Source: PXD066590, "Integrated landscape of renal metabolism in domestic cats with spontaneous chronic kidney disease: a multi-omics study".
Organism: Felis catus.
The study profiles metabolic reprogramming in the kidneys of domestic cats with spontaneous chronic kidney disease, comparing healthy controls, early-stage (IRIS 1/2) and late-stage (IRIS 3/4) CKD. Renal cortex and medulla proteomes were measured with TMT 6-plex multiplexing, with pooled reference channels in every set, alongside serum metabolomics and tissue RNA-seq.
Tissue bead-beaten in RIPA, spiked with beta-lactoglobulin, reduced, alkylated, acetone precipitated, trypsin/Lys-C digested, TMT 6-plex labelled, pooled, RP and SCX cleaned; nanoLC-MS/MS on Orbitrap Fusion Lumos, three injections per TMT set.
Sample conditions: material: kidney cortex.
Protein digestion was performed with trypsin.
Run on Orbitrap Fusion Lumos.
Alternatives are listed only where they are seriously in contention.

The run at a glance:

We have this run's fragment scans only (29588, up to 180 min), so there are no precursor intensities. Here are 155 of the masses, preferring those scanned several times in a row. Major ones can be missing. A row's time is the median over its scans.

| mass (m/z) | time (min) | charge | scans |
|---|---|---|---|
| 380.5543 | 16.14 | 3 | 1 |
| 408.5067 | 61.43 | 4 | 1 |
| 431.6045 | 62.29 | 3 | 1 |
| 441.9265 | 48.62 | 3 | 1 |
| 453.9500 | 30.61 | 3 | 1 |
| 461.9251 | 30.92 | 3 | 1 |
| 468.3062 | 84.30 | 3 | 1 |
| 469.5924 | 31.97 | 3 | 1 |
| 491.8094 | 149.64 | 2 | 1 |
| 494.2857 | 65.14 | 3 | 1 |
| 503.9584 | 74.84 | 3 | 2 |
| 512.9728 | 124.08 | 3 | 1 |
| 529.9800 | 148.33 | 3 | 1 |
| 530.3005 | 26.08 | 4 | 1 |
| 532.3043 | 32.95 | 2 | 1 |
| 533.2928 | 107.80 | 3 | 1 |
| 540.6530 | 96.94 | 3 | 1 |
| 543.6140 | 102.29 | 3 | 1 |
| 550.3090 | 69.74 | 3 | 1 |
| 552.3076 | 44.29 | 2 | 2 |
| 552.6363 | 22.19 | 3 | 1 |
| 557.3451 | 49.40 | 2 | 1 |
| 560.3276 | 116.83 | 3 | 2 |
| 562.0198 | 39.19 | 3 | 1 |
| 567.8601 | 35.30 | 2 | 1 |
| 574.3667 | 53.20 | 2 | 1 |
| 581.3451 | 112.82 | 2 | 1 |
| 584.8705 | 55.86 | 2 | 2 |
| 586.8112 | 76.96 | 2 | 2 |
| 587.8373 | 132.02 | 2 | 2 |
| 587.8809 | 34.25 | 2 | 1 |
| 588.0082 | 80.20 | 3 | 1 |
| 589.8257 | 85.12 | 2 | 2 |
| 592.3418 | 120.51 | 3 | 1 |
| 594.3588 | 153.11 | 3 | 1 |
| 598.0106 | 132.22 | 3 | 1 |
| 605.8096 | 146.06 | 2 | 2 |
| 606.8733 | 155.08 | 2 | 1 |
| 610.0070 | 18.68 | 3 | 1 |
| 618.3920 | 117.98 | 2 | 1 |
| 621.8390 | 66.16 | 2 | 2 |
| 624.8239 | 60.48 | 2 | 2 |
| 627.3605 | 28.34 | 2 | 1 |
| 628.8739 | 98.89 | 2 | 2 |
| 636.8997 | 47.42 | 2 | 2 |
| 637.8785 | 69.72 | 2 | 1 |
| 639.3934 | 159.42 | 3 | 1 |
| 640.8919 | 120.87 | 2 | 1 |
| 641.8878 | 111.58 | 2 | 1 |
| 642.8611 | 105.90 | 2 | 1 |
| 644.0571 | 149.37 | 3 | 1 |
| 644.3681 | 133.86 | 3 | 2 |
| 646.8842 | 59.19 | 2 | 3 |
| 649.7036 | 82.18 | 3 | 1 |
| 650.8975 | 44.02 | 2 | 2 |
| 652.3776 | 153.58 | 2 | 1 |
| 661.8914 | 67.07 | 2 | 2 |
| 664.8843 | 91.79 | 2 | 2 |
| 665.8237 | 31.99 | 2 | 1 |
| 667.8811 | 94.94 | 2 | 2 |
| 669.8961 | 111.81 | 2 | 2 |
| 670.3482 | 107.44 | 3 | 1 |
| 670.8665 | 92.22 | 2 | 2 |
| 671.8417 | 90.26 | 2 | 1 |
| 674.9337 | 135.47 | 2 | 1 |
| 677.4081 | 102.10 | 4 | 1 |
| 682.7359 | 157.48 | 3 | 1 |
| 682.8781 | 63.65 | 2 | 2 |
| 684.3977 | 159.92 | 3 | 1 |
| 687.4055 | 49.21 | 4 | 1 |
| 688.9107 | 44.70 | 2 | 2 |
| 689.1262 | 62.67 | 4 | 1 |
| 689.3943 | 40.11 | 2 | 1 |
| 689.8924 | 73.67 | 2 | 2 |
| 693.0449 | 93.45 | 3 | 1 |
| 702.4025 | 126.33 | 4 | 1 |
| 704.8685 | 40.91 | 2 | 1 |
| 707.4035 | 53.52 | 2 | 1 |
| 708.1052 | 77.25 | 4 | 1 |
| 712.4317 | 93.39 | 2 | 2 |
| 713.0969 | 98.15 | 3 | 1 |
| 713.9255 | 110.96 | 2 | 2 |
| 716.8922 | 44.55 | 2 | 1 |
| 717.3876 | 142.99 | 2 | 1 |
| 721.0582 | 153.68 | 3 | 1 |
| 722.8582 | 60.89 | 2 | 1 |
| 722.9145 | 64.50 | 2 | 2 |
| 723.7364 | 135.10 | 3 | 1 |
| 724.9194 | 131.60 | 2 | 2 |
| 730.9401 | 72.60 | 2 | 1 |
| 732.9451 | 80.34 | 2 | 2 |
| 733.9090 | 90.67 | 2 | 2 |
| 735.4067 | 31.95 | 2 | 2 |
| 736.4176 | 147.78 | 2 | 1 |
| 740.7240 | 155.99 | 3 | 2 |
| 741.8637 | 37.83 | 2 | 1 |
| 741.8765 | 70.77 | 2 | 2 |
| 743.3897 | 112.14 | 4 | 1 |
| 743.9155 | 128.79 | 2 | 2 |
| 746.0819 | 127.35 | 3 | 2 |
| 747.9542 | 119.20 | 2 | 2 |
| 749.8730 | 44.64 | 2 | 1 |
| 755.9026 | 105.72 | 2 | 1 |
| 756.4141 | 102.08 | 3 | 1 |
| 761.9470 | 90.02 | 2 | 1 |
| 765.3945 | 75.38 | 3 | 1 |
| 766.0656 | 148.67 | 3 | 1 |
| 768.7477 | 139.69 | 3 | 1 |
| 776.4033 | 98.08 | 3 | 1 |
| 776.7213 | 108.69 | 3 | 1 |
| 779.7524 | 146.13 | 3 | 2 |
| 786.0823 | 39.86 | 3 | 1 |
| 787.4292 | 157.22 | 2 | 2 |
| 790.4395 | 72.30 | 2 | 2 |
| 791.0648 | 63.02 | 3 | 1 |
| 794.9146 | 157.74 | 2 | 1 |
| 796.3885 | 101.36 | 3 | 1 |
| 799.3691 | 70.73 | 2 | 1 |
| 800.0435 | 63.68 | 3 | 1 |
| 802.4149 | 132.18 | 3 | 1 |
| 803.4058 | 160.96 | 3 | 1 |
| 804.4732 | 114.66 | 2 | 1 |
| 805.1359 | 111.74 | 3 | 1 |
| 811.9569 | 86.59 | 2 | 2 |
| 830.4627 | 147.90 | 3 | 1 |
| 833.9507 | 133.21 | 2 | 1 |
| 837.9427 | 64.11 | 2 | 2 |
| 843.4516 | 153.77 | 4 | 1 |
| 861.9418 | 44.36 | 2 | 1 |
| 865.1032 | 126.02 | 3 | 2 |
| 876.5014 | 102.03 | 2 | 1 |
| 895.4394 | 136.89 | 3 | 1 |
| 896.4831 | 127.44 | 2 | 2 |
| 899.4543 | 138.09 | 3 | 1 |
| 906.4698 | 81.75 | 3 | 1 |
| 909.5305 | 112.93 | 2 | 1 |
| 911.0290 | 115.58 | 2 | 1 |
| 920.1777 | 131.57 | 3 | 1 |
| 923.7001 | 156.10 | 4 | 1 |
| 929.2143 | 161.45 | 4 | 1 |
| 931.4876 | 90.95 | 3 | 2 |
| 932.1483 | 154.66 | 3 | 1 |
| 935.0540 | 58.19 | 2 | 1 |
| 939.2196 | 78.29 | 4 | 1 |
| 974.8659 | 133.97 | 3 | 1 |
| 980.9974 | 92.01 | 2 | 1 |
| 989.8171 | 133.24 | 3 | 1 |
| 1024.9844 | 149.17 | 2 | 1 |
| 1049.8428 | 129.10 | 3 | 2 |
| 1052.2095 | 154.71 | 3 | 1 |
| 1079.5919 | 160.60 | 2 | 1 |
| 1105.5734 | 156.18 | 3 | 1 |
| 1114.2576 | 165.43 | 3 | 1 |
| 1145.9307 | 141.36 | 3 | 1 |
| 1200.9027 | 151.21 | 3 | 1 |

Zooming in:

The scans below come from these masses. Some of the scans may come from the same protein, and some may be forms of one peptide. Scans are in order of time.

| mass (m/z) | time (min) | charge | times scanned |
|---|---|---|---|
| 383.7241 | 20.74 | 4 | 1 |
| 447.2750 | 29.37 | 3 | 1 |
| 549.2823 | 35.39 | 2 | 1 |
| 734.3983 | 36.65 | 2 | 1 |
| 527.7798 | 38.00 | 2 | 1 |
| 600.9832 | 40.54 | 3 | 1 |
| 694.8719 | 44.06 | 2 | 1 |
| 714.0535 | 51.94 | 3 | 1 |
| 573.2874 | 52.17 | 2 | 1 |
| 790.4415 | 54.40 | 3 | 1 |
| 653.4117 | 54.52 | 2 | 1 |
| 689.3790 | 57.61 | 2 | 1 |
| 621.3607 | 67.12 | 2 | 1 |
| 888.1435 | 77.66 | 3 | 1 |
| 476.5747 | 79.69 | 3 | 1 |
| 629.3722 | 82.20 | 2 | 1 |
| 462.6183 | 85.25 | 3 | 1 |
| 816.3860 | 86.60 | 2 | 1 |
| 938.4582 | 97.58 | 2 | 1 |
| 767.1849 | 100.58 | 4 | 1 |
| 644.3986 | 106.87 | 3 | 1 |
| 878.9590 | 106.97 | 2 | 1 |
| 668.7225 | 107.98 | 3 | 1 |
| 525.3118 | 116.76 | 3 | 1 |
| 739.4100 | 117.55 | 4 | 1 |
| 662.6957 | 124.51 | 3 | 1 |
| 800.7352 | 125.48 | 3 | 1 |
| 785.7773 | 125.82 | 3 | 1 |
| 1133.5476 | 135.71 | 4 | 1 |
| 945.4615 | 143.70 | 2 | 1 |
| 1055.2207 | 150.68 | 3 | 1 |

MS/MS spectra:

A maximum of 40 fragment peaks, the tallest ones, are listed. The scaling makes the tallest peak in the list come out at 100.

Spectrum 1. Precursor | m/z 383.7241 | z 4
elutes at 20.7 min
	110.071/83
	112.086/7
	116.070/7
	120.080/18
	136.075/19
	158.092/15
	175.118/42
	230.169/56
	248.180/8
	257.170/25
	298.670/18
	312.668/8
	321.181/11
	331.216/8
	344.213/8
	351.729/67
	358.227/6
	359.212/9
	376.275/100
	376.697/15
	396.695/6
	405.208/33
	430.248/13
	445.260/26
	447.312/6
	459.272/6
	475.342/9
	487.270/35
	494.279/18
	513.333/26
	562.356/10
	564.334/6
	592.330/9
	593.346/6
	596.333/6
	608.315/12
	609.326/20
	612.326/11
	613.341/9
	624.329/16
Fragment ions:
- y1 +K[+229.1629], 376.28
- y2 +H, 513.33
- y2++, 257.17
- b1 +[+229.1629]-E, 359.21
- b2 +A, 430.25
- b3 +G, 487.27
- b4 +H, 624.33
- b4++, 312.67
- b5++ +Q, 376.70
- b6++ +G, 405.21
- b6-NH3++, 396.70
- a1, 331.22
- a3, 459.27
- a4, 596.33
- immonium H, 110.07
- cleaved tag, 230.17
Ranking:
* [+229.1629]-EAGHQGPLHK[+229.1629]: very high

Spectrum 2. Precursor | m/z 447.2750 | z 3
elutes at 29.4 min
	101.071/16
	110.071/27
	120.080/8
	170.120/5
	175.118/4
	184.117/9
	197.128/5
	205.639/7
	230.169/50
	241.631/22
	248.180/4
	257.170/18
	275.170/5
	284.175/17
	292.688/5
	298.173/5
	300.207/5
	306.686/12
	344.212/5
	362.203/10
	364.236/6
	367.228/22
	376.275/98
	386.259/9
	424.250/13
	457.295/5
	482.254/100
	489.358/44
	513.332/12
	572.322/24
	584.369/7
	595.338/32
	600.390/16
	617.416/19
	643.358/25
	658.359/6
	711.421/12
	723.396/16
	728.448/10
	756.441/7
Fragment ions:
- y1 +K[+229.1629], 376.28
- y2 +L, 489.36
- y3 +Q, 617.42
- b1 +[+229.1629]-H, 367.23
- b1++, 184.12
- b2 +D, 482.25
- b2++, 241.63
- b3 +L, 595.34
- b3++, 298.17
- b4 +Q, 723.40
- b4++, 362.20
- y3-NH3, 600.39
- y4-NH3, 728.45
- immonium Q, 101.07
- immonium H, 110.07
- cleaved tag, 230.17
Ranking:
* [+229.1629]-HDLQQLK[+229.1629]: very high

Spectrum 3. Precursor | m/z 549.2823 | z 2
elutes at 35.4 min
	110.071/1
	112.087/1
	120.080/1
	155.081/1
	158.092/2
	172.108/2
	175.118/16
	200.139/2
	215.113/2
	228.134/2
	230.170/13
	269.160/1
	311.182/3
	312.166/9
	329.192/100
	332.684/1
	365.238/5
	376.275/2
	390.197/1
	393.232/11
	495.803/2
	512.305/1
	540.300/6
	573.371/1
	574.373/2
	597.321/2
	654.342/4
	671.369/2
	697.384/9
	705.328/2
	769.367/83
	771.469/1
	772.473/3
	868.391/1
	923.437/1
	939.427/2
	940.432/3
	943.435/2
Fragment ions:
- y1 +R, 175.12
- y3 +PG, 329.19
- y7, 705.33
- b1 +[+229.1629]-Y, 393.23
- b2 +F, 540.30
- b3 +G, 597.32
- b4 +G, 654.34
- b5 +D, 769.37
- b7 +PG, 923.44
- y1-NH3, 158.09
- y2-NH3, 215.11
- y3-H2O, 311.18
- y3-NH3, 312.17
- a1, 365.24
- a2, 512.31
- int(PG), 155.08
- immonium R-NH3, 112.09
- immonium F, 120.08
- cleaved tag, 230.17
Ranking:
* [+229.1629]-YFGGDPGR: very high

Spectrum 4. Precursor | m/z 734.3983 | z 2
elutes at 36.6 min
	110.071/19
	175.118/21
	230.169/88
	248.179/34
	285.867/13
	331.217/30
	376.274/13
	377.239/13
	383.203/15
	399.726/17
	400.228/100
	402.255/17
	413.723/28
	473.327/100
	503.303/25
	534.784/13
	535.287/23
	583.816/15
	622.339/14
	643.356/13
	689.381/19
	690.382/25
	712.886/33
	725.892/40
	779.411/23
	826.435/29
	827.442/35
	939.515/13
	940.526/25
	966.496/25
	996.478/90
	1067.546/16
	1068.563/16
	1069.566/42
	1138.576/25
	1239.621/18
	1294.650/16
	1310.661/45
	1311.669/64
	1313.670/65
Fragment ions:
- y1 +R, 175.12
- y4 +PAG, 400.23
- y7 +HLE, 779.41
- b1 +[+229.1629]-T, 331.22
- b2 +A, 402.26
- b3 +T, 503.30
- b4 +W, 689.38
- b5 +H, 826.44
- b5++, 413.72
- b6 +L, 939.52
- b7 +E, 1068.56
- b7++, 534.78
- y4-NH3, 383.20
- prec-NH3++, 725.89
- immonium H, 110.07
- cleaved tag, 230.17
Ranking:
* [+229.1629]-TATWHLEPAGR: very high

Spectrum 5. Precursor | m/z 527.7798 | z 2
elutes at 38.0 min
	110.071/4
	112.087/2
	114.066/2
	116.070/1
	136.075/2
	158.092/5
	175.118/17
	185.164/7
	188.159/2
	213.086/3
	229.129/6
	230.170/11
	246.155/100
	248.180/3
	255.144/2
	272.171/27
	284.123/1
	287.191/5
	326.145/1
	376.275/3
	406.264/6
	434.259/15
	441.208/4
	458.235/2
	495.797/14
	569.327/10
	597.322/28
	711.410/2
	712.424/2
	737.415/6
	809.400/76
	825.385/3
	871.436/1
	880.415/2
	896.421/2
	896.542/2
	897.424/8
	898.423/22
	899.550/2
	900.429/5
Fragment ions:
- y1 +R, 175.12
- y2 +A, 246.16
- y4 +PD, 458.24
- b1 +[+229.1629]-G, 287.19
- b2 +F, 434.26
- b3 +Y, 597.32
- b5 +PD, 809.40
- y1-NH3, 158.09
- y2-NH3, 229.13
- y4-NH3, 441.21
- a2, 406.26
- a3, 569.33
- int(PD), 213.09
- int(PDA), 284.12
- immonium R-NH3, 112.09
- immonium Y, 136.08
- cleaved tag, 230.17
Ranking:
* [+229.1629]-GFYPDAR: very high

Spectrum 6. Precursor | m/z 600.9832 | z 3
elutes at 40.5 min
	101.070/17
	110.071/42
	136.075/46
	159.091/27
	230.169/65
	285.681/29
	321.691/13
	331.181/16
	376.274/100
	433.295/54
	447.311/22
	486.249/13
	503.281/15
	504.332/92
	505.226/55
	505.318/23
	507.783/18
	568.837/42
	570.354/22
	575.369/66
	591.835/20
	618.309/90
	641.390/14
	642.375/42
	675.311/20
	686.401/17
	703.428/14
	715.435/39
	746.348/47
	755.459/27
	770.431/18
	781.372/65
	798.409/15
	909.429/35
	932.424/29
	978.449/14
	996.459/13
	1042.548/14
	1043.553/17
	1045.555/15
Fragment ions:
- y1 +K[+229.1629], 376.27
- y2 +A, 447.31
- y3 +G, 504.33
- y4 +A, 575.37
- y5 +Q, 703.43
- b2 +[+229.1629]-C[+57.0215]D, 505.23
- b3 +I, 618.31
- b4 +Y, 781.37
- b5 +Q, 909.43
- b6 +S, 996.46
- y5-NH3, 686.40
- b6-H2O, 978.45
- immonium Q, 101.07
- immonium Y, 136.08
- cleaved tag, 230.17
Ranking:
* [+229.1629]-C[+57.0215]DIYQSTQAGAK[+229.1629] isolated at M+1: very high

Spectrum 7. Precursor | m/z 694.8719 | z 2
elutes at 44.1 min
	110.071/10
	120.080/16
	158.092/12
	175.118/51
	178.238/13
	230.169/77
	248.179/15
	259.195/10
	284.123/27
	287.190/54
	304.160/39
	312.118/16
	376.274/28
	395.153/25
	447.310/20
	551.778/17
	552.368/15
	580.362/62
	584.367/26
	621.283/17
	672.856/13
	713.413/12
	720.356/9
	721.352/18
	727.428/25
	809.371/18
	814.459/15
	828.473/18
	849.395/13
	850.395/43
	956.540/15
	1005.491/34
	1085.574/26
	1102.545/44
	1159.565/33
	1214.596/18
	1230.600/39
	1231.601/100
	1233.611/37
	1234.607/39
Fragment ions:
- y1 +R, 175.12
- y2 +E, 304.16
- y6, 809.37
- y8 +PV, 1005.49
- y9 +P, 1102.55
- y9++, 551.78
- b1 +[+229.1629]-G, 287.19
- b4 +PPV, 580.36
- b5 +F, 727.43
- b6 +T, 828.47
- b7 +Q, 956.54
- b8 +E, 1085.57
- y1-NH3, 158.09
- a1, 259.20
- a4, 552.37
- immonium F, 120.08
- cleaved tag, 230.17
Ranking:
* [+229.1629]-GPPVFTQEER: very high

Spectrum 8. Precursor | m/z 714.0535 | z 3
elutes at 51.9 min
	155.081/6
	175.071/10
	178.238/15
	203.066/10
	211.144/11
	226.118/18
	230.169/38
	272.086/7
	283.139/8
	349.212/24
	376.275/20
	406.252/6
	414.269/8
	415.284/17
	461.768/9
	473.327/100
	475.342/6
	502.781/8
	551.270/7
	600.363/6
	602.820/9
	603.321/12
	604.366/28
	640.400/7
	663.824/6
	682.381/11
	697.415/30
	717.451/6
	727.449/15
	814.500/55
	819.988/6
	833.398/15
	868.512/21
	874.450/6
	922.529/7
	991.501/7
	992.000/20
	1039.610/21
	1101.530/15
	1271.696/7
Fragment ions:
- y1 +K[+229.1629], 376.28
- y2 +P, 473.33
- y3 +M, 604.37
- y4 +L, 717.45
- y5 +P, 814.50
- y7 +PQ, 1039.61
- y9++ +GK[+229.1629], 727.45
- y11++ +GQ, 819.99
- y12++ +P, 868.51
- b2 +DS, 203.07
- b9, 1101.53
- b9++, 551.27
- b11++ +PQ, 663.82
- b3-H2O, 272.09
- a2, 175.07
- int(PG), 155.08
- int(PL), 211.14
- int(PQ), 226.12
- int(PGQ), 283.14
- int(GK[+229.1629]), 415.28
- int(GQGK[+229.1629]), 600.36
- int(PGQGK[+229.1629]), 697.42
- cleaved tag, 230.17
Ranking:
* DSSDPGQGK[+229.1629]PQPLMPK[+229.1629]: very high

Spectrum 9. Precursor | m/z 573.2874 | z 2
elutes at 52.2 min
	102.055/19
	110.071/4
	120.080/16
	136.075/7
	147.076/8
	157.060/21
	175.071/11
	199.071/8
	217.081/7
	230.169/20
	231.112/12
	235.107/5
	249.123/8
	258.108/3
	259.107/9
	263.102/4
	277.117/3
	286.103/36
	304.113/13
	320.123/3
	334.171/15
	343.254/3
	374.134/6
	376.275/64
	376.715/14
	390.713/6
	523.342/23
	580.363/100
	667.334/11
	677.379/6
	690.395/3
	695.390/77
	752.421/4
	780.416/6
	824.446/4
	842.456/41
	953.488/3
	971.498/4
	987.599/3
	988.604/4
Fragment ions: no ion series assigned
Ranking: unidentified

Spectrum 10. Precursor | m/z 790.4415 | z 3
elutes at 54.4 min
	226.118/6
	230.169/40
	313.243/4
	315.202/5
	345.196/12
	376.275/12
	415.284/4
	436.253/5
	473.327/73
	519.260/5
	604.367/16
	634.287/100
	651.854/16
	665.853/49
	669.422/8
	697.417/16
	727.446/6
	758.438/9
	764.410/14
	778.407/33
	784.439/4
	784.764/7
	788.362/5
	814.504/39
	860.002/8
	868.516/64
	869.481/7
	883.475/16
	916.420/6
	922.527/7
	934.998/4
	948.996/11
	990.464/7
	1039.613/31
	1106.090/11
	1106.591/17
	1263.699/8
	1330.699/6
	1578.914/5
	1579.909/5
Relative to scan 8, this peptide measures about 229.16 Da heavier. Recurring here: that scan's y1, y2, y3, y5, y7, y9++ and y12++. Moved by the same mass, divided by the ion's charge: that scan's b9 to 1330.70, b9++ to 665.85, b11++ to 778.41.
Fragment ions:
- y1 +K[+229.1629], 376.28
- y2 +P, 473.33
- y3 +M, 604.37
- y5 +PL, 814.50
- y7 +PQ, 1039.61
- y9++ +GK[+229.1629], 727.45
- y12++ +PGQ, 868.52
- b1 +[+229.1629]-D, 345.20
- b3 +SS, 519.26
- b4 +D, 634.29
- b6 +PG, 788.36
- b7 +Q, 916.42
- b9 +GK[+229.1629], 1330.70
- b9++, 665.85
- b11++ +PQ, 778.41
- b13++ +PL, 883.48
- b14++ +M, 949.00
- y12-NH3++, 860.00
- prec-H2O+++, 784.44
- prec-NH3+++, 784.76
- int(PQ), 226.12
- int(GK[+229.1629]), 415.28
- int(PQPL), 436.25
- int(PGQGK[+229.1629]), 697.42
- cleaved tag, 230.17
Ranking:
* [+229.1629]-DSSDPGQGK[+229.1629]PQPLMPK[+229.1629]: very high

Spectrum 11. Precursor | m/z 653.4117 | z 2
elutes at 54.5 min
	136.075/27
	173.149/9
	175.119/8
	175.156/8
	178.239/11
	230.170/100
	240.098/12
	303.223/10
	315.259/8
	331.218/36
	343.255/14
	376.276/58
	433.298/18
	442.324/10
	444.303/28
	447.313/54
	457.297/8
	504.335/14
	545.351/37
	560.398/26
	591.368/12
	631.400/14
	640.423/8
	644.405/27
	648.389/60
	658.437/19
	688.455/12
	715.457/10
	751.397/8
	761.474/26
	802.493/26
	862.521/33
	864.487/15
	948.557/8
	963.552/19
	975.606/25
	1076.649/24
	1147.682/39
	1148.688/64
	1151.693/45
Fragment ions:
- y1 +K[+229.1629], 376.28
- y2 +G, 433.30
- y3 +A, 504.34
- y4 +S, 591.37
- y5 +G, 648.39
- y6 +I, 761.47
- y7 +T, 862.52
- y8 +L, 975.61
- b1 +[+229.1629]-T, 331.22
- b2 +L, 444.30
- b3 +T, 545.35
- b4 +I, 658.44
- b5 +G, 715.46
- b6 +S, 802.49
- b4-H2O, 640.42
- a1, 303.22
- prec-H2O++, 644.41
- cleaved tag, 230.17
Ranking:
* [+229.1629]-TLTIGSAGK[+229.1629]: very high

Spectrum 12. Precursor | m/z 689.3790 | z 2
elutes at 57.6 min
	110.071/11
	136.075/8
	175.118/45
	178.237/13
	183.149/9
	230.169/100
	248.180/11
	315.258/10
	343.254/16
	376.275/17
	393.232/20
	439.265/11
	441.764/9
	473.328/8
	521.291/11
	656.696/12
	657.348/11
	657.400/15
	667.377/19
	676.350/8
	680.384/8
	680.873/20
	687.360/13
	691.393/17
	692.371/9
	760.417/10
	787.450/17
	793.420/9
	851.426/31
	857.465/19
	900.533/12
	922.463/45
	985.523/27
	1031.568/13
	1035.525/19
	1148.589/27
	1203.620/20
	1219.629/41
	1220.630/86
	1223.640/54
Fragment ions:
- y1 +R, 175.12
- y6, 687.36
- y8 +GI, 857.47
- y9 +Q, 985.52
- b1 +[+229.1629]-Y, 393.23
- b2 +Q, 521.29
- b4 +GI, 691.39
- b5 +C[+57.0215], 851.43
- b6 +A, 922.46
- y4-NH3, 439.27
- immonium Y, 136.08
- cleaved tag, 230.17
Ranking:
* [+229.1629]-YQGIC[+57.0215]APIAR: very high

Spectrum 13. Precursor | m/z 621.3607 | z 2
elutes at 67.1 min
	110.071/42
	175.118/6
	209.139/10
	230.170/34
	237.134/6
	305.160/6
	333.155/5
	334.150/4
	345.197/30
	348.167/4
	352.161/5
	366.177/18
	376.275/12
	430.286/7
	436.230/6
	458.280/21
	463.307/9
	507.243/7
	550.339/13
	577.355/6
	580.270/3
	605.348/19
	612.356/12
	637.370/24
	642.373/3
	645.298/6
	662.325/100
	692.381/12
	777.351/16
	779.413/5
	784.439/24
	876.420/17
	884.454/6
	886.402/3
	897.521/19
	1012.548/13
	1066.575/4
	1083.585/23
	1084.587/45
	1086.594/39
Fragment ions:
- y1 +K[+229.1629], 376.28
- y2 +S, 463.31
- y3 +S, 550.34
- y4 +S, 637.37
- y5 +F, 784.44
- y6 +L, 897.52
- b1 +[+229.1629]-D, 345.20
- b2 +L, 458.28
- b3 +F, 605.35
- b4 +S, 692.38
- b5 +S, 779.41
- a2, 430.29
- a3, 577.36
- prec-H2O++, 612.36
- cleaved tag, 230.17
Ranking:
* [+229.1629]-DLFSSSK[+229.1629]: very high

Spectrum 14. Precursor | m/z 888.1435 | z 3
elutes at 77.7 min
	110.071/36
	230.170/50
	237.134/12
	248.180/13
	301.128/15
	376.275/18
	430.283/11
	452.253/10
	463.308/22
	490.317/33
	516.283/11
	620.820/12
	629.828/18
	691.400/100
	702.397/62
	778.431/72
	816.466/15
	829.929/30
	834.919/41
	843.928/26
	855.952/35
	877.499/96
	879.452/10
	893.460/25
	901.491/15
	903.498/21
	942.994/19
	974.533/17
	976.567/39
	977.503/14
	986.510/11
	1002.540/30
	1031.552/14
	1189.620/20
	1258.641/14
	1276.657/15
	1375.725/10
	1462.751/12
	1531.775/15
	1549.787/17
Fragment ions:
- y1 +K[+229.1629], 376.28
- y2 +S, 463.31
- y4 +PM, 691.40
- y5 +S, 778.43
- y6 +V, 877.50
- y7 +V, 976.57
- b2 +[+229.1629]-VT, 430.28
- b6, 816.47
- b7 +S, 903.50
- b8 +A, 974.53
- b9 +G, 1031.55
- b11 +GT, 1189.62
- b12 +S, 1276.66
- b13 +V, 1375.73
- b14 +S, 1462.75
- b15 +S, 1549.79
- b16++ +H, 843.93
- b17++ +V, 893.46
- b18++ +V, 942.99
- b19++ +S, 986.51
- b12-H2O, 1258.64
- b15-H2O, 1531.78
- b16-H2O++, 834.92
- b19-H2O++, 977.50
- int(HV), 237.13
- immonium H, 110.07
- cleaved tag, 230.17
Ranking:
* [+229.1629]-VTISGESAGGTSVSSHVVSPMSK[+229.1629]: very high

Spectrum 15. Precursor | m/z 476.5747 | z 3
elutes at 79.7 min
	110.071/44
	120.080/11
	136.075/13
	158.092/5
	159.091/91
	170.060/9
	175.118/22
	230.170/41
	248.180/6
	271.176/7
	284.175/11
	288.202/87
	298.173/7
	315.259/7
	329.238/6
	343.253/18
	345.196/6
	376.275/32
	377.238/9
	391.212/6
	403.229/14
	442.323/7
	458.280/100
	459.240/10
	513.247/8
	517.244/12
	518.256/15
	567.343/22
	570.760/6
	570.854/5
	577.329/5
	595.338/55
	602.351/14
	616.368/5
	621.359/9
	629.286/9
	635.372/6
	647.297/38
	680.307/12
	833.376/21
Fragment ions:
- y1 +R, 175.12
- y2 +L, 288.20
- y3 +D, 403.23
- y4 +D, 518.26
- y5 +E, 647.30
- y6 +W, 833.38
- b1 +[+229.1629]-L, 343.25
- b2 +D, 458.28
- b3 +H, 595.34
- b3++, 298.17
- b4++ +W, 391.21
- b6++ +ED, 513.25
- b7++ +D, 570.76
- y1-NH3, 158.09
- y2-NH3, 271.18
- y5-H2O, 629.29
- b3-H2O, 577.33
- a1, 315.26
- a3, 567.34
- immonium H, 110.07
- immonium W, 159.09
- cleaved tag, 230.17
Ranking:
* [+229.1629]-LDHWEDDLR: very high

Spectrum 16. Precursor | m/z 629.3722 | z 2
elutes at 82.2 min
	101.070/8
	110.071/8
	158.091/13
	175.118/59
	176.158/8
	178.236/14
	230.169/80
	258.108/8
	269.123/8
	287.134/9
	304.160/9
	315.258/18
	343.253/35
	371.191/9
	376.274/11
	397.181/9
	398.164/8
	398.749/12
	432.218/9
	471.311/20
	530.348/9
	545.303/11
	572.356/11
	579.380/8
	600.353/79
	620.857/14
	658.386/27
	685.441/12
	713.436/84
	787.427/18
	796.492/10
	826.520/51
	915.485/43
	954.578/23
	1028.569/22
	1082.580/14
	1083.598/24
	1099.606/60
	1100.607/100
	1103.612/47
Fragment ions:
- y1 +R, 175.12
- y2 +E, 304.16
- y3 +Q, 432.22
- y4 +I, 545.30
- y5 +I, 658.39
- y6 +E, 787.43
- y7 +Q, 915.49
- b1 +[+229.1629]-L, 343.25
- b2 +Q, 471.31
- b3 +E, 600.35
- b4 +I, 713.44
- b5 +I, 826.52
- b6 +Q, 954.58
- y1-NH3, 158.09
- y2-NH3, 287.13
- a1, 315.26
- a3, 572.36
- a4, 685.44
- prec-NH3++, 620.86
- int(QE), 258.11
- int(QEI), 371.19
- immonium Q, 101.07
- cleaved tag, 230.17
Ranking:
* [+229.1629]-LQEIIQER: very high

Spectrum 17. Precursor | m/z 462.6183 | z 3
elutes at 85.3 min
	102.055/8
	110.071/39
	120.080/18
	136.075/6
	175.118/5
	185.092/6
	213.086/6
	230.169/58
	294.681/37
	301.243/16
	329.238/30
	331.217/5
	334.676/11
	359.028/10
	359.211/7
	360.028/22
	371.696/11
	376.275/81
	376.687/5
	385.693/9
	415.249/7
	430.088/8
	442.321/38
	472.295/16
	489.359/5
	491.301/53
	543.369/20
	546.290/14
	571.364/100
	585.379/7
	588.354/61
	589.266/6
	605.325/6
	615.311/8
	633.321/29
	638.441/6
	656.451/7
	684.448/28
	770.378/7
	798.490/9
Fragment ions:
- y1 +K[+229.1629], 376.28
- y2 +D, 491.30
- y3 +P, 588.35
- y3++, 294.68
- b1 +[+229.1629]-V, 329.24
- b2 +I, 442.32
- b3 +E, 571.36
- b4 +L, 684.45
- b5 +N, 798.49
- a1, 301.24
- a3, 543.37
- a4, 656.45
- int(PD-CO), 185.09
- int(PD), 213.09
- immonium E, 102.06
- cleaved tag, 230.17
Ranking:
* [+229.1629]-VIELNPDK[+229.1629]: very high

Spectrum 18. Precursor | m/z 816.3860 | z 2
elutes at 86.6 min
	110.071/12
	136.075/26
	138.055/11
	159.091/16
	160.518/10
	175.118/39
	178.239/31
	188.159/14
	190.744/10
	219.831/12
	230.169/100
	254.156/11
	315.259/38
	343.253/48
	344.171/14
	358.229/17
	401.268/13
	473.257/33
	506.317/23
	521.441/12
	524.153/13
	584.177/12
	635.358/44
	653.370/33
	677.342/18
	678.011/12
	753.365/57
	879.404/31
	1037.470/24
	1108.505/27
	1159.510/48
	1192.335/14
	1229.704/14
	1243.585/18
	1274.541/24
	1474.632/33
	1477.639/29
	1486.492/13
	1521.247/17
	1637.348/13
Fragment ions:
- y1 +R, 175.12
- y6, 753.37
- y10, 1159.51
- y11 +D, 1274.54
- b1 +[+229.1629]-Q, 358.23
- b2 +D, 473.26
- b4 +GF, 677.34
- b6 +SD, 879.40
- b8 +TG, 1037.47
- b9 +A, 1108.51
- y2-NH3, 344.17
- immonium Y, 136.08
- immonium W, 159.09
- cleaved tag, 230.17
Ranking:
* [+229.1629]-QDGFSDTGAYWR: very high

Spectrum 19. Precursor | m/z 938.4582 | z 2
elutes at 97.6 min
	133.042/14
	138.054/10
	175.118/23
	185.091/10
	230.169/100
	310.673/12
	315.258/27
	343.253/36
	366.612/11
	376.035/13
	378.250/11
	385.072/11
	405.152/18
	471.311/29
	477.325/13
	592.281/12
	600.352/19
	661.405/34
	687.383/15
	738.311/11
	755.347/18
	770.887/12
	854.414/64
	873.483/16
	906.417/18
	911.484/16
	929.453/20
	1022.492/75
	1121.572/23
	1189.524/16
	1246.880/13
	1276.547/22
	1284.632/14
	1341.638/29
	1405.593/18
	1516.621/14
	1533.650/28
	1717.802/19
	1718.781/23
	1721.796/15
Fragment ions:
- y1 +R, 175.12
- y5, 592.28
- y6 +Y, 755.35
- y7 +V, 854.41
- y10 +YGD, 1189.52
- y11 +S, 1276.55
- y12 +E, 1405.59
- y13 +Q, 1533.65
- b1 +[+229.1629]-I, 343.25
- b2 +Q, 471.31
- b3 +E, 600.35
- b4 +S, 687.38
- b7 +YGD, 1022.49
- b8 +V, 1121.57
- b9 +Y, 1284.63
- b10 +G, 1341.64
- y3-NH3, 405.15
- y6-NH3, 738.31
- y13-NH3, 1516.62
- a1, 315.26
- prec-H2O++, 929.45
- immonium C(cam), 133.04
- cleaved tag, 230.17
Ranking:
* [+229.1629]-IQESYGDVYGIC[+57.0215]SR: very high

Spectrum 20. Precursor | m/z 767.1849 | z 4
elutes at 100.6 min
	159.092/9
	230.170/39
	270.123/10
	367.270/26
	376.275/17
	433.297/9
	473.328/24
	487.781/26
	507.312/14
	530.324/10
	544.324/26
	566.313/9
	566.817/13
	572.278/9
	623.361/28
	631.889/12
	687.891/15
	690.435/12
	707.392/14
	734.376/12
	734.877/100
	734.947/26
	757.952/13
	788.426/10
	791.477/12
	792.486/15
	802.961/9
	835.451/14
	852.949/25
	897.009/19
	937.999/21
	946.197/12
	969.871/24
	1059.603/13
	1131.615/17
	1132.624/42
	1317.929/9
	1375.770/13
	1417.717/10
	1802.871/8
Fragment ions:
- y1 +K[+229.1629], 376.28
- y2++ +K[+229.1629], 367.27
- y7++, 631.89
- y10++ +NEV, 802.96
- y12++ +TS, 897.01
- b4++, 487.78
- b5++ +L, 544.32
- b7++ +WT, 687.89
- b9++ +SN, 788.43
- b10++ +E, 852.95
- b12++ +VA, 938.00
- immonium W, 159.09
- cleaved tag, 230.17
Ranking:
* [+229.1629]-EK[+229.1629]EELWTSNEVALETDK[+229.1629]K[+229.1629]: very high

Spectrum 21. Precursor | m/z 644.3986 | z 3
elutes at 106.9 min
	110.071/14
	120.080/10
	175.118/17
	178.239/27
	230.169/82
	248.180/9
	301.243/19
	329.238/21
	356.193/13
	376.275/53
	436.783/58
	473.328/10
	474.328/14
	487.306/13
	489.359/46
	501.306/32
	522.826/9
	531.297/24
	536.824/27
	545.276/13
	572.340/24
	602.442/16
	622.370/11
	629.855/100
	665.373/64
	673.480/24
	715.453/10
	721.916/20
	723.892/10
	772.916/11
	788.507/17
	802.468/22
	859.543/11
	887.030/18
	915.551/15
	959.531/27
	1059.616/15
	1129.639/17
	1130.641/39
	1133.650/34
Fragment ions:
- y1 +K[+229.1629], 376.28
- y2 +L, 489.36
- y3 +L, 602.44
- y4 +A, 673.48
- y5 +D, 788.51
- y6 +A, 859.54
- y8 +EA, 1059.62
- b4++, 436.78
- b5++ +E, 501.31
- b6++ +A, 536.82
- b7++ +A, 572.34
- b8++ +D, 629.86
- b9++ +A, 665.37
- b10++ +L, 721.92
- cleaved tag, 230.17
Ranking:
* [+229.1629]-K[+229.1629]AVDEAADALLK[+229.1629]: very high

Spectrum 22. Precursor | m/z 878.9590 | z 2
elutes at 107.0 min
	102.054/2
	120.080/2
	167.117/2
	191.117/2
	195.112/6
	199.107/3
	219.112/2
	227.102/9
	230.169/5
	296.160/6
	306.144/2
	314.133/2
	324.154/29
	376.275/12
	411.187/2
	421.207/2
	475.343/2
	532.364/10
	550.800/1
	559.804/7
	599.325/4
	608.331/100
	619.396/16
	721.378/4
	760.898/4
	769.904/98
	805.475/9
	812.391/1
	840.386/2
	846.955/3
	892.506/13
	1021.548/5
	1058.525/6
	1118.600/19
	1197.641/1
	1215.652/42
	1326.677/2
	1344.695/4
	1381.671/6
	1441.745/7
Fragment ions:
- y1 +K[+229.1629], 376.28
- y2 +V, 475.34
- y3 +G, 532.36
- y4 +S, 619.40
- y5 +W, 805.48
- y6 +S, 892.51
- y7 +E, 1021.55
- y8 +P, 1118.60
- y8++, 559.80
- y9 +P, 1215.65
- y9++, 608.33
- y10 +E, 1344.70
- y11 +P, 1441.75
- y11++, 721.38
- y12++ +P, 769.90
- b2 +FA, 219.11
- y8-H2O++, 550.80
- y9-H2O, 1197.64
- y9-H2O++, 599.33
- y10-H2O, 1326.68
- y12-H2O++, 760.90
- a2, 191.12
- int(PP-CO), 167.12
- int(PP), 195.11
- int(PE-CO), 199.11
- int(PE), 227.10
- int(PPE-H2O), 306.14
- int(PES), 314.13
- int(PPE), 324.15
- int(PPES), 411.19
- int(PPEP), 421.21
- immonium E, 102.05
- immonium F, 120.08
- cleaved tag, 230.17
Ranking:
* FAPPEPPESWSGVK[+229.1629]: very high

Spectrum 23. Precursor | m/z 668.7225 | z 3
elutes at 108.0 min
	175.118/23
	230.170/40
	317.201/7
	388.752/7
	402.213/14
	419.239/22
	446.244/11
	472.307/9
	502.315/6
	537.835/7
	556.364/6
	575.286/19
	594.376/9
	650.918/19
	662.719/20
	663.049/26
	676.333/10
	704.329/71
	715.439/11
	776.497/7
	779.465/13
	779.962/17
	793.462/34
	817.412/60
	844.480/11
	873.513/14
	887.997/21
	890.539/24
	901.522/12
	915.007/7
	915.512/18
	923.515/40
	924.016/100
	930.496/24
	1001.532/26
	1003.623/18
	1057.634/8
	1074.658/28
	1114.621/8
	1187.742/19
Fragment ions:
- y1 +R, 175.12
- y3 +PF, 419.24
- y4 +K[+229.1629], 776.50
- y4++, 388.75
- y5 +N, 890.54
- y6 +I, 1003.62
- y6++, 502.32
- y7 +A, 1074.66
- y7++, 537.84
- y8 +L, 1187.74
- y8++, 594.38
- y9++ +I, 650.92
- y10++ +E, 715.44
- y11++ +E, 779.96
- y12++ +E, 844.48
- b1 +[+229.1629]-S, 317.20
- b2 +E, 446.24
- b3 +E, 575.29
- b4 +E, 704.33
- b5 +I, 817.41
- b6 +L, 930.50
- b7 +A, 1001.53
- b8 +I, 1114.62
- b10++ +NK[+229.1629], 793.46
- y3-NH3, 402.21
- y5-NH3, 873.51
- y7-NH3, 1057.63
- a4, 676.33
- prec-H2O+++, 662.72
- prec-NH3+++, 663.05
- int(NK[+229.1629]), 472.31
- cleaved tag, 230.17
Ranking:
* [+229.1629]-SEEEILAINK[+229.1629]PFR: very high

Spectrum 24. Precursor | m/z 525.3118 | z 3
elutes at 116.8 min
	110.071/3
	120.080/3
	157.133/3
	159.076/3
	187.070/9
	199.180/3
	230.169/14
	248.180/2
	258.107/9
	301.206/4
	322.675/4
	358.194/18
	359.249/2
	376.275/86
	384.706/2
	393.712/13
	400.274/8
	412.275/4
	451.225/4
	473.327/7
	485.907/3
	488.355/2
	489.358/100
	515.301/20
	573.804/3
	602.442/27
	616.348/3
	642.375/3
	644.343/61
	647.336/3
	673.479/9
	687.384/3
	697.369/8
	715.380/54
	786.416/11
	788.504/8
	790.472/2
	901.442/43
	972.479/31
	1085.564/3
Relative to scan 21, the neutral mass is about 357.26 Da lighter. The peaks in common include that scan's y1, y2, y3, y4 and y5.
Fragment ions:
- y1 +K[+229.1629], 376.28
- y2 +L, 489.36
- y3 +L, 602.44
- y4 +A, 673.48
- y5 +D, 788.50
- b1 +[+229.1629]-A, 301.21
- b2 +V, 400.27
- b3 +D, 515.30
- b4 +E, 644.34
- b5 +A, 715.38
- b6 +A, 786.42
- b7 +D, 901.44
- b8 +A, 972.48
- b9 +L, 1085.56
- y1-NH3, 359.25
- b5-H2O, 697.37
- a4, 616.35
- a5, 687.38
- int(AD-CO), 159.08
- int(AD), 187.07
- int(AAD), 258.11
- cleaved tag, 230.17
Ranking:
* [+229.1629]-AVDEAADALLK[+229.1629]: very high

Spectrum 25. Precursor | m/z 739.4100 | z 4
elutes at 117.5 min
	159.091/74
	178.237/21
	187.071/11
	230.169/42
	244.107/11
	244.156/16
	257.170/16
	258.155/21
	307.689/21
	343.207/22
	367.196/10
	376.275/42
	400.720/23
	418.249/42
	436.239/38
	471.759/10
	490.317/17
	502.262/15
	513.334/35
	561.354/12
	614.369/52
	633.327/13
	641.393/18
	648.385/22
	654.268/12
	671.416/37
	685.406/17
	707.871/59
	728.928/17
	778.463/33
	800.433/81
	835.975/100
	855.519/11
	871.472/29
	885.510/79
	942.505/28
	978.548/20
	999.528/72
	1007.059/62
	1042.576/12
Fragment ions:
- y1 +K[+229.1629], 376.28
- y2 +H, 513.33
- y2++, 257.17
- y3 +Q, 641.39
- y5 +TL, 855.52
- y7++ +K[+229.1629]E, 671.42
- y8++ +D, 728.93
- y9++ +V, 778.46
- y10++ +D, 835.98
- y11++ +V, 885.51
- y12++ +W, 978.55
- y13++ +G, 1007.06
- y14++ +A, 1042.58
- b2 +[+229.1629]-TS, 418.25
- b4 +PV, 614.37
- b5 +A, 685.41
- b6 +D, 800.43
- b7 +A, 871.47
- b8 +A, 942.51
- b9 +G, 999.53
- int(AD), 187.07
- int(GW), 244.11
- immonium W, 159.09
- cleaved tag, 230.17
Ranking:
* [+229.1629]-TSPVADAAGWVDVDK[+229.1629]ETLQHK[+229.1629]: very high

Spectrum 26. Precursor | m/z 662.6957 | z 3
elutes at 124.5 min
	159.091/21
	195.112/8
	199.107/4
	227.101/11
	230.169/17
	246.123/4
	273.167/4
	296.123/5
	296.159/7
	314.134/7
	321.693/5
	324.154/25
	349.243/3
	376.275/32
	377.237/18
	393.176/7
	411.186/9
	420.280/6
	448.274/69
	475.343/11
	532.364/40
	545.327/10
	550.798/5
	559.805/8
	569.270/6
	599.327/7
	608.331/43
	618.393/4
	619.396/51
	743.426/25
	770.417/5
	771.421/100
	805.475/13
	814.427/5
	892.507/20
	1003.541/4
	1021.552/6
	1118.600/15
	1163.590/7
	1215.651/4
Relative to scan 22, the neutral mass is about 229.16 Da heavier. Recurring here: scan 22's y4, y5, y6, y7, y8, y8++, y9 and y9++. Shifted by that mass: that scan's b2 to 448.27.
Fragment ions:
- y1 +K[+229.1629], 376.28
- y2 +V, 475.34
- y3 +G, 532.36
- y4 +S, 619.40
- y5 +W, 805.48
- y6 +S, 892.51
- y7 +E, 1021.55
- y8 +P, 1118.60
- y8++, 559.81
- y9 +P, 1215.65
- y9++, 608.33
- b1 +[+229.1629]-F, 377.24
- b2 +A, 448.27
- b3 +P, 545.33
- b5 +PE, 771.42
- y7-H2O, 1003.54
- y8-H2O++, 550.80
- y9-H2O++, 599.33
- b9-H2O, 1163.59
- a1, 349.24
- a2, 420.28
- a5, 743.43
- int(PP), 195.11
- int(PE-CO), 199.11
- int(PE), 227.10
- int(PES-H2O), 296.12
- int(PES), 314.13
- int(PPE), 324.15
- int(PPES), 411.19
- immonium W, 159.09
- cleaved tag, 230.17
Ranking:
* [+229.1629]-FAPPEPPESWSGVK[+229.1629]: very high

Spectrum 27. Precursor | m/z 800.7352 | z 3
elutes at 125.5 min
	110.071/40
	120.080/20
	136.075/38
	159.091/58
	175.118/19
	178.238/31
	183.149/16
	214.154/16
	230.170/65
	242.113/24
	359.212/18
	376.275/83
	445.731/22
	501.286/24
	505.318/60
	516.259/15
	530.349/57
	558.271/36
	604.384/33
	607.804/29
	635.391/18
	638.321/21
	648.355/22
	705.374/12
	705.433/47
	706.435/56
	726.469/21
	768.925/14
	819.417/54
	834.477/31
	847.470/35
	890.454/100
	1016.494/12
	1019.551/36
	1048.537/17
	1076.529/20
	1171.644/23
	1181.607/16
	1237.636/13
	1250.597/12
Fragment ions:
- y1 +K[+229.1629], 376.28
- y2 +E, 505.32
- y3 +V, 604.38
- y4 +T, 705.43
- y5 +E, 834.48
- y7 +GQ, 1019.55
- y9 +SM, 1237.64
- b3 +[+229.1629]-AEA, 501.29
- b4 +F, 648.36
- b5 +G, 705.37
- b6 +N, 819.42
- b7 +A, 890.45
- b8 +W, 1076.53
- b10 +SS, 1250.60
- a8, 1048.54
- immonium F, 120.08
- immonium W, 159.09
- cleaved tag, 230.17
Ranking:
* [+229.1629]-AEAFGNAWSSMGQETVEK[+229.1629]: very high

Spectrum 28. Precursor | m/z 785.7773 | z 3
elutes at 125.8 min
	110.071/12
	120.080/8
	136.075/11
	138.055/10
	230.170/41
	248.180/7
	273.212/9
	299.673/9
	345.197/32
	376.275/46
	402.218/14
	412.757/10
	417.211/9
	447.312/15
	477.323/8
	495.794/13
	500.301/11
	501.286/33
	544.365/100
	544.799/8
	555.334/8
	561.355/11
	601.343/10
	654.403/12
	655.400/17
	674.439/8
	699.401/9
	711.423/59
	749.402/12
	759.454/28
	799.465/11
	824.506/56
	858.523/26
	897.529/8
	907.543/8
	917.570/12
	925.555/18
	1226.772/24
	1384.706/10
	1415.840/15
Fragment ions:
- y1 +K[+229.1629], 376.28
- y2 +A, 447.31
- y3 +P, 544.37
- y5 +SQ, 759.45
- y6 +V, 858.52
- b2 +[+229.1629]-GD, 402.22
- b3 +V, 501.29
- b5 +PI, 711.42
- b6 +L, 824.51
- b7 +T, 925.56
- b11, 1384.71
- y4-NH3, 655.40
- b7-H2O, 907.54
- cleaved tag, 230.17
Ranking:
* [+229.1629]-GDVPILTTEDNIVSQPAK[+229.1629]: very high

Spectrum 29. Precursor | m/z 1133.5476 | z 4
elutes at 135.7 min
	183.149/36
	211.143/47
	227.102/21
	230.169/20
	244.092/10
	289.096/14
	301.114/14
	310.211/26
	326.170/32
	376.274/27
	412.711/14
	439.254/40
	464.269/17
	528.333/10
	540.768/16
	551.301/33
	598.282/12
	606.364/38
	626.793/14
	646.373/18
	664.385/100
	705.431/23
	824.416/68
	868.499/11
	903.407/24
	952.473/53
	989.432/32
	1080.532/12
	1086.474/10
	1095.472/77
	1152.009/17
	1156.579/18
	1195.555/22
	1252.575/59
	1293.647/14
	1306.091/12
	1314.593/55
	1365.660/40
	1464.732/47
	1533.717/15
Fragment ions: no ion series assigned
Ranking: no reliable match

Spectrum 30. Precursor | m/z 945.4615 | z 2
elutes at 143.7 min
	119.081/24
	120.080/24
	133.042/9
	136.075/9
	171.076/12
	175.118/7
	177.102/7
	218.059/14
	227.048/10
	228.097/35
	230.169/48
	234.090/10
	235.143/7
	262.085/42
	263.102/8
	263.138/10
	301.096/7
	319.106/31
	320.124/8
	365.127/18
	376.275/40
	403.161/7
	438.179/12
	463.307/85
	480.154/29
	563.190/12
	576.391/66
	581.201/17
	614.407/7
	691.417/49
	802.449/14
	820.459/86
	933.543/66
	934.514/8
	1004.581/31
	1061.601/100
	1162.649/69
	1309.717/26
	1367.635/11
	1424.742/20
Fragment ions:
- y1 +K[+229.1629], 376.28
- y2 +S, 463.31
- y3 +I, 576.39
- y4 +D, 691.42
- y5 +E, 820.46
- y6 +I, 933.54
- y7 +A, 1004.58
- y8 +G, 1061.60
- y9 +T, 1162.65
- y10 +F, 1309.72
- y11 +D, 1424.74
- b2 +TC[+57.0215], 262.09
- b3 +G, 319.11
- b5 +FD, 581.20
- y5-H2O, 802.45
- b3-H2O, 301.10
- b5-H2O, 563.19
- a2, 234.09
- int(C[+57.0215]G), 218.06
- int(FD), 263.10
- int(GFD), 320.12
- int(C[+57.0215]GF), 365.13
- int(C[+57.0215]GFD), 480.15
- immonium F, 120.08
- immonium C(cam), 133.04
- cleaved tag, 230.17
Ranking:
* TC[+57.0215]GFDFTGAIEDISK[+229.1629]: very high

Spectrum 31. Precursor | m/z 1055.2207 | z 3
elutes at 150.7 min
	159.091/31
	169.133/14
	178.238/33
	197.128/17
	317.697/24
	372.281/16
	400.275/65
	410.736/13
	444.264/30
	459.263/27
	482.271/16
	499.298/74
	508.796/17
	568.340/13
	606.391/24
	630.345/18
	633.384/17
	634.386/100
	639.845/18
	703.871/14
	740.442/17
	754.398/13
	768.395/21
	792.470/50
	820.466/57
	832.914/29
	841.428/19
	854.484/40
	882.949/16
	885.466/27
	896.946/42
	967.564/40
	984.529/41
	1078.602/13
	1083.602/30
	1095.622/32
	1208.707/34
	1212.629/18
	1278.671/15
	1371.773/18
Fragment ions:
- y5, 499.30
- y7 +LQ, 740.44
- y8 +N, 854.48
- y9 +L, 967.56
- y10 +Q, 1095.62
- y11 +L, 1208.71
- y12 +Y, 1371.77
- b2 +[+229.1629]-GL, 400.28
- b4 +PH, 634.39
- b4++, 317.70
- b5 +W, 820.47
- b5++, 410.74
- b6++ +P, 459.26
- b7++ +V, 508.80
- b9 +FD, 1278.67
- b9++, 639.85
- b10++ +Q, 703.87
- b11++ +E, 768.40
- b12++ +E, 832.91
- b13++ +Q, 896.95
- y5-NH3, 482.27
- y10-NH3, 1078.60
- a2, 372.28
- a4, 606.39
- a5, 792.47
- int(PV-CO), 169.13
- int(PV), 197.13
- immonium W, 159.09
Ranking:
* [+229.1629]-GLPHWPVFDQEEQYLQLNLQPAVGR: very high

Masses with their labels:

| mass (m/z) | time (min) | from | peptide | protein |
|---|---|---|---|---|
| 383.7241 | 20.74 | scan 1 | [+229.1629]-EAGHQGPLHK[+229.1629] | ACE |
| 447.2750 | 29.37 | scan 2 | [+229.1629]-HDLQQLK[+229.1629] | FAM114A2 |
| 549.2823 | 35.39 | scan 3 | [+229.1629]-YFGGDPGR | CES2 |
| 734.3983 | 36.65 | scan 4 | [+229.1629]-TATWHLEPAGR | Acyl-CoA thioesterase 2 (A0ABI8A1C5) |
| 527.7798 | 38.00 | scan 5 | [+229.1629]-GFYPDAR | PVALB |
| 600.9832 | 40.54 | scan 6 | [+229.1629]-C[+57.0215]DIYQSTQAGAK[+229.1629] isolated at M+1 | ACE |
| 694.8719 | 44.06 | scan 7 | [+229.1629]-GPPVFTQEER | PCYT2 |
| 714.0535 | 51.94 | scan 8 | DSSDPGQGK[+229.1629]PQPLMPK[+229.1629] | LAD1 |
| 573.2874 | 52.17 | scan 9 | not assigned | - |
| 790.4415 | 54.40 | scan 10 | [+229.1629]-DSSDPGQGK[+229.1629]PQPLMPK[+229.1629] | LAD1 |
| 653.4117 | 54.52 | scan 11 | [+229.1629]-TLTIGSAGK[+229.1629] | KYAT1 |
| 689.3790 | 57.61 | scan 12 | [+229.1629]-YQGIC[+57.0215]APIAR | ACE |
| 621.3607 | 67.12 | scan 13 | [+229.1629]-DLFSSSK[+229.1629] | SERPINB1 |
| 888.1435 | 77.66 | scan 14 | [+229.1629]-VTISGESAGGTSVSSHVVSPMSK[+229.1629] | CES2 |
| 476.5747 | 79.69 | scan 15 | [+229.1629]-LDHWEDDLR | LRBA |
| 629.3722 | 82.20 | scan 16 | [+229.1629]-LQEIIQER | CBLIF |
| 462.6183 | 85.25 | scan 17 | [+229.1629]-VIELNPDK[+229.1629] | CBLIF |
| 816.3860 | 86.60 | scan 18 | [+229.1629]-QDGFSDTGAYWR | ACE |
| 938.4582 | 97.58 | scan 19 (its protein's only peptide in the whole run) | [+229.1629]-IQESYGDVYGIC[+57.0215]SR | ATP2B1 (rests on one peptide) |
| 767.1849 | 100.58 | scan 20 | [+229.1629]-EK[+229.1629]EELWTSNEVALETDK[+229.1629]K[+229.1629] | FAM114A2 |
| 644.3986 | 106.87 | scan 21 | [+229.1629]-K[+229.1629]AVDEAADALLK[+229.1629] | IMMT |
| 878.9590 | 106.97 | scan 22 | FAPPEPPESWSGVK[+229.1629] | CES2 |
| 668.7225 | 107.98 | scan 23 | [+229.1629]-SEEEILAINK[+229.1629]PFR | CES2 |
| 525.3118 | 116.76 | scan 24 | [+229.1629]-AVDEAADALLK[+229.1629] | IMMT |
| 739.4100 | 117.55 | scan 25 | [+229.1629]-TSPVADAAGWVDVDK[+229.1629]ETLQHK[+229.1629] | CBLIF |
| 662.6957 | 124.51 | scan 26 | [+229.1629]-FAPPEPPESWSGVK[+229.1629] | CES2 |
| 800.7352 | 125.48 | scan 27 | [+229.1629]-AEAFGNAWSSMGQETVEK[+229.1629] | COMMD10 |
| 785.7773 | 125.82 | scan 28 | [+229.1629]-GDVPILTTEDNIVSQPAK[+229.1629] | MTX3 |
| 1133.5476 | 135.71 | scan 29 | not assigned | - |
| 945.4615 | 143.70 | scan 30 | TC[+57.0215]GFDFTGAIEDISK[+229.1629] | GOT2 |
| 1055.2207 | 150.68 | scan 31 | [+229.1629]-GLPHWPVFDQEEQYLQLNLQPAVGR | CES2 |

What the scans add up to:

- Scans 1, 6, 12 and 18: 4 peptides of Angiotensin-converting enzyme (ACE, A0ABI7Z7Y4). These scans cover residues 227-238, 509-518 and 557-578 of its 1316 residues.
- Scans 2 and 20: 2 peptides of Family with sequence similarity 114 member A2 (FAM114A2, A0ABI7X1I5). These scans cover residues 292-309 and 356-362 of its 569 residues.
- Scans 3, 14, 22, 23, 26 and 31: 5 peptides of Carboxylic ester hydrolase (CES2, A0ABI7W7D5). These scans cover residues 92-105, 233-263, 315-327 and 521-545 of its 611 residues.
- Scans 16, 17 and 25: 3 peptides of FAD/NAD(P)-binding domain-containing protein (CBLIF, A0ABI7X8H4). These scans cover residues 195-202, 323-330 and 383-403 of its 527 residues.
- Scans 21 and 24: 2 peptides of MICOS complex subunit MIC60 (IMMT, A0ABI7VZU1). These scans cover residues 285-296 of its 757 residues.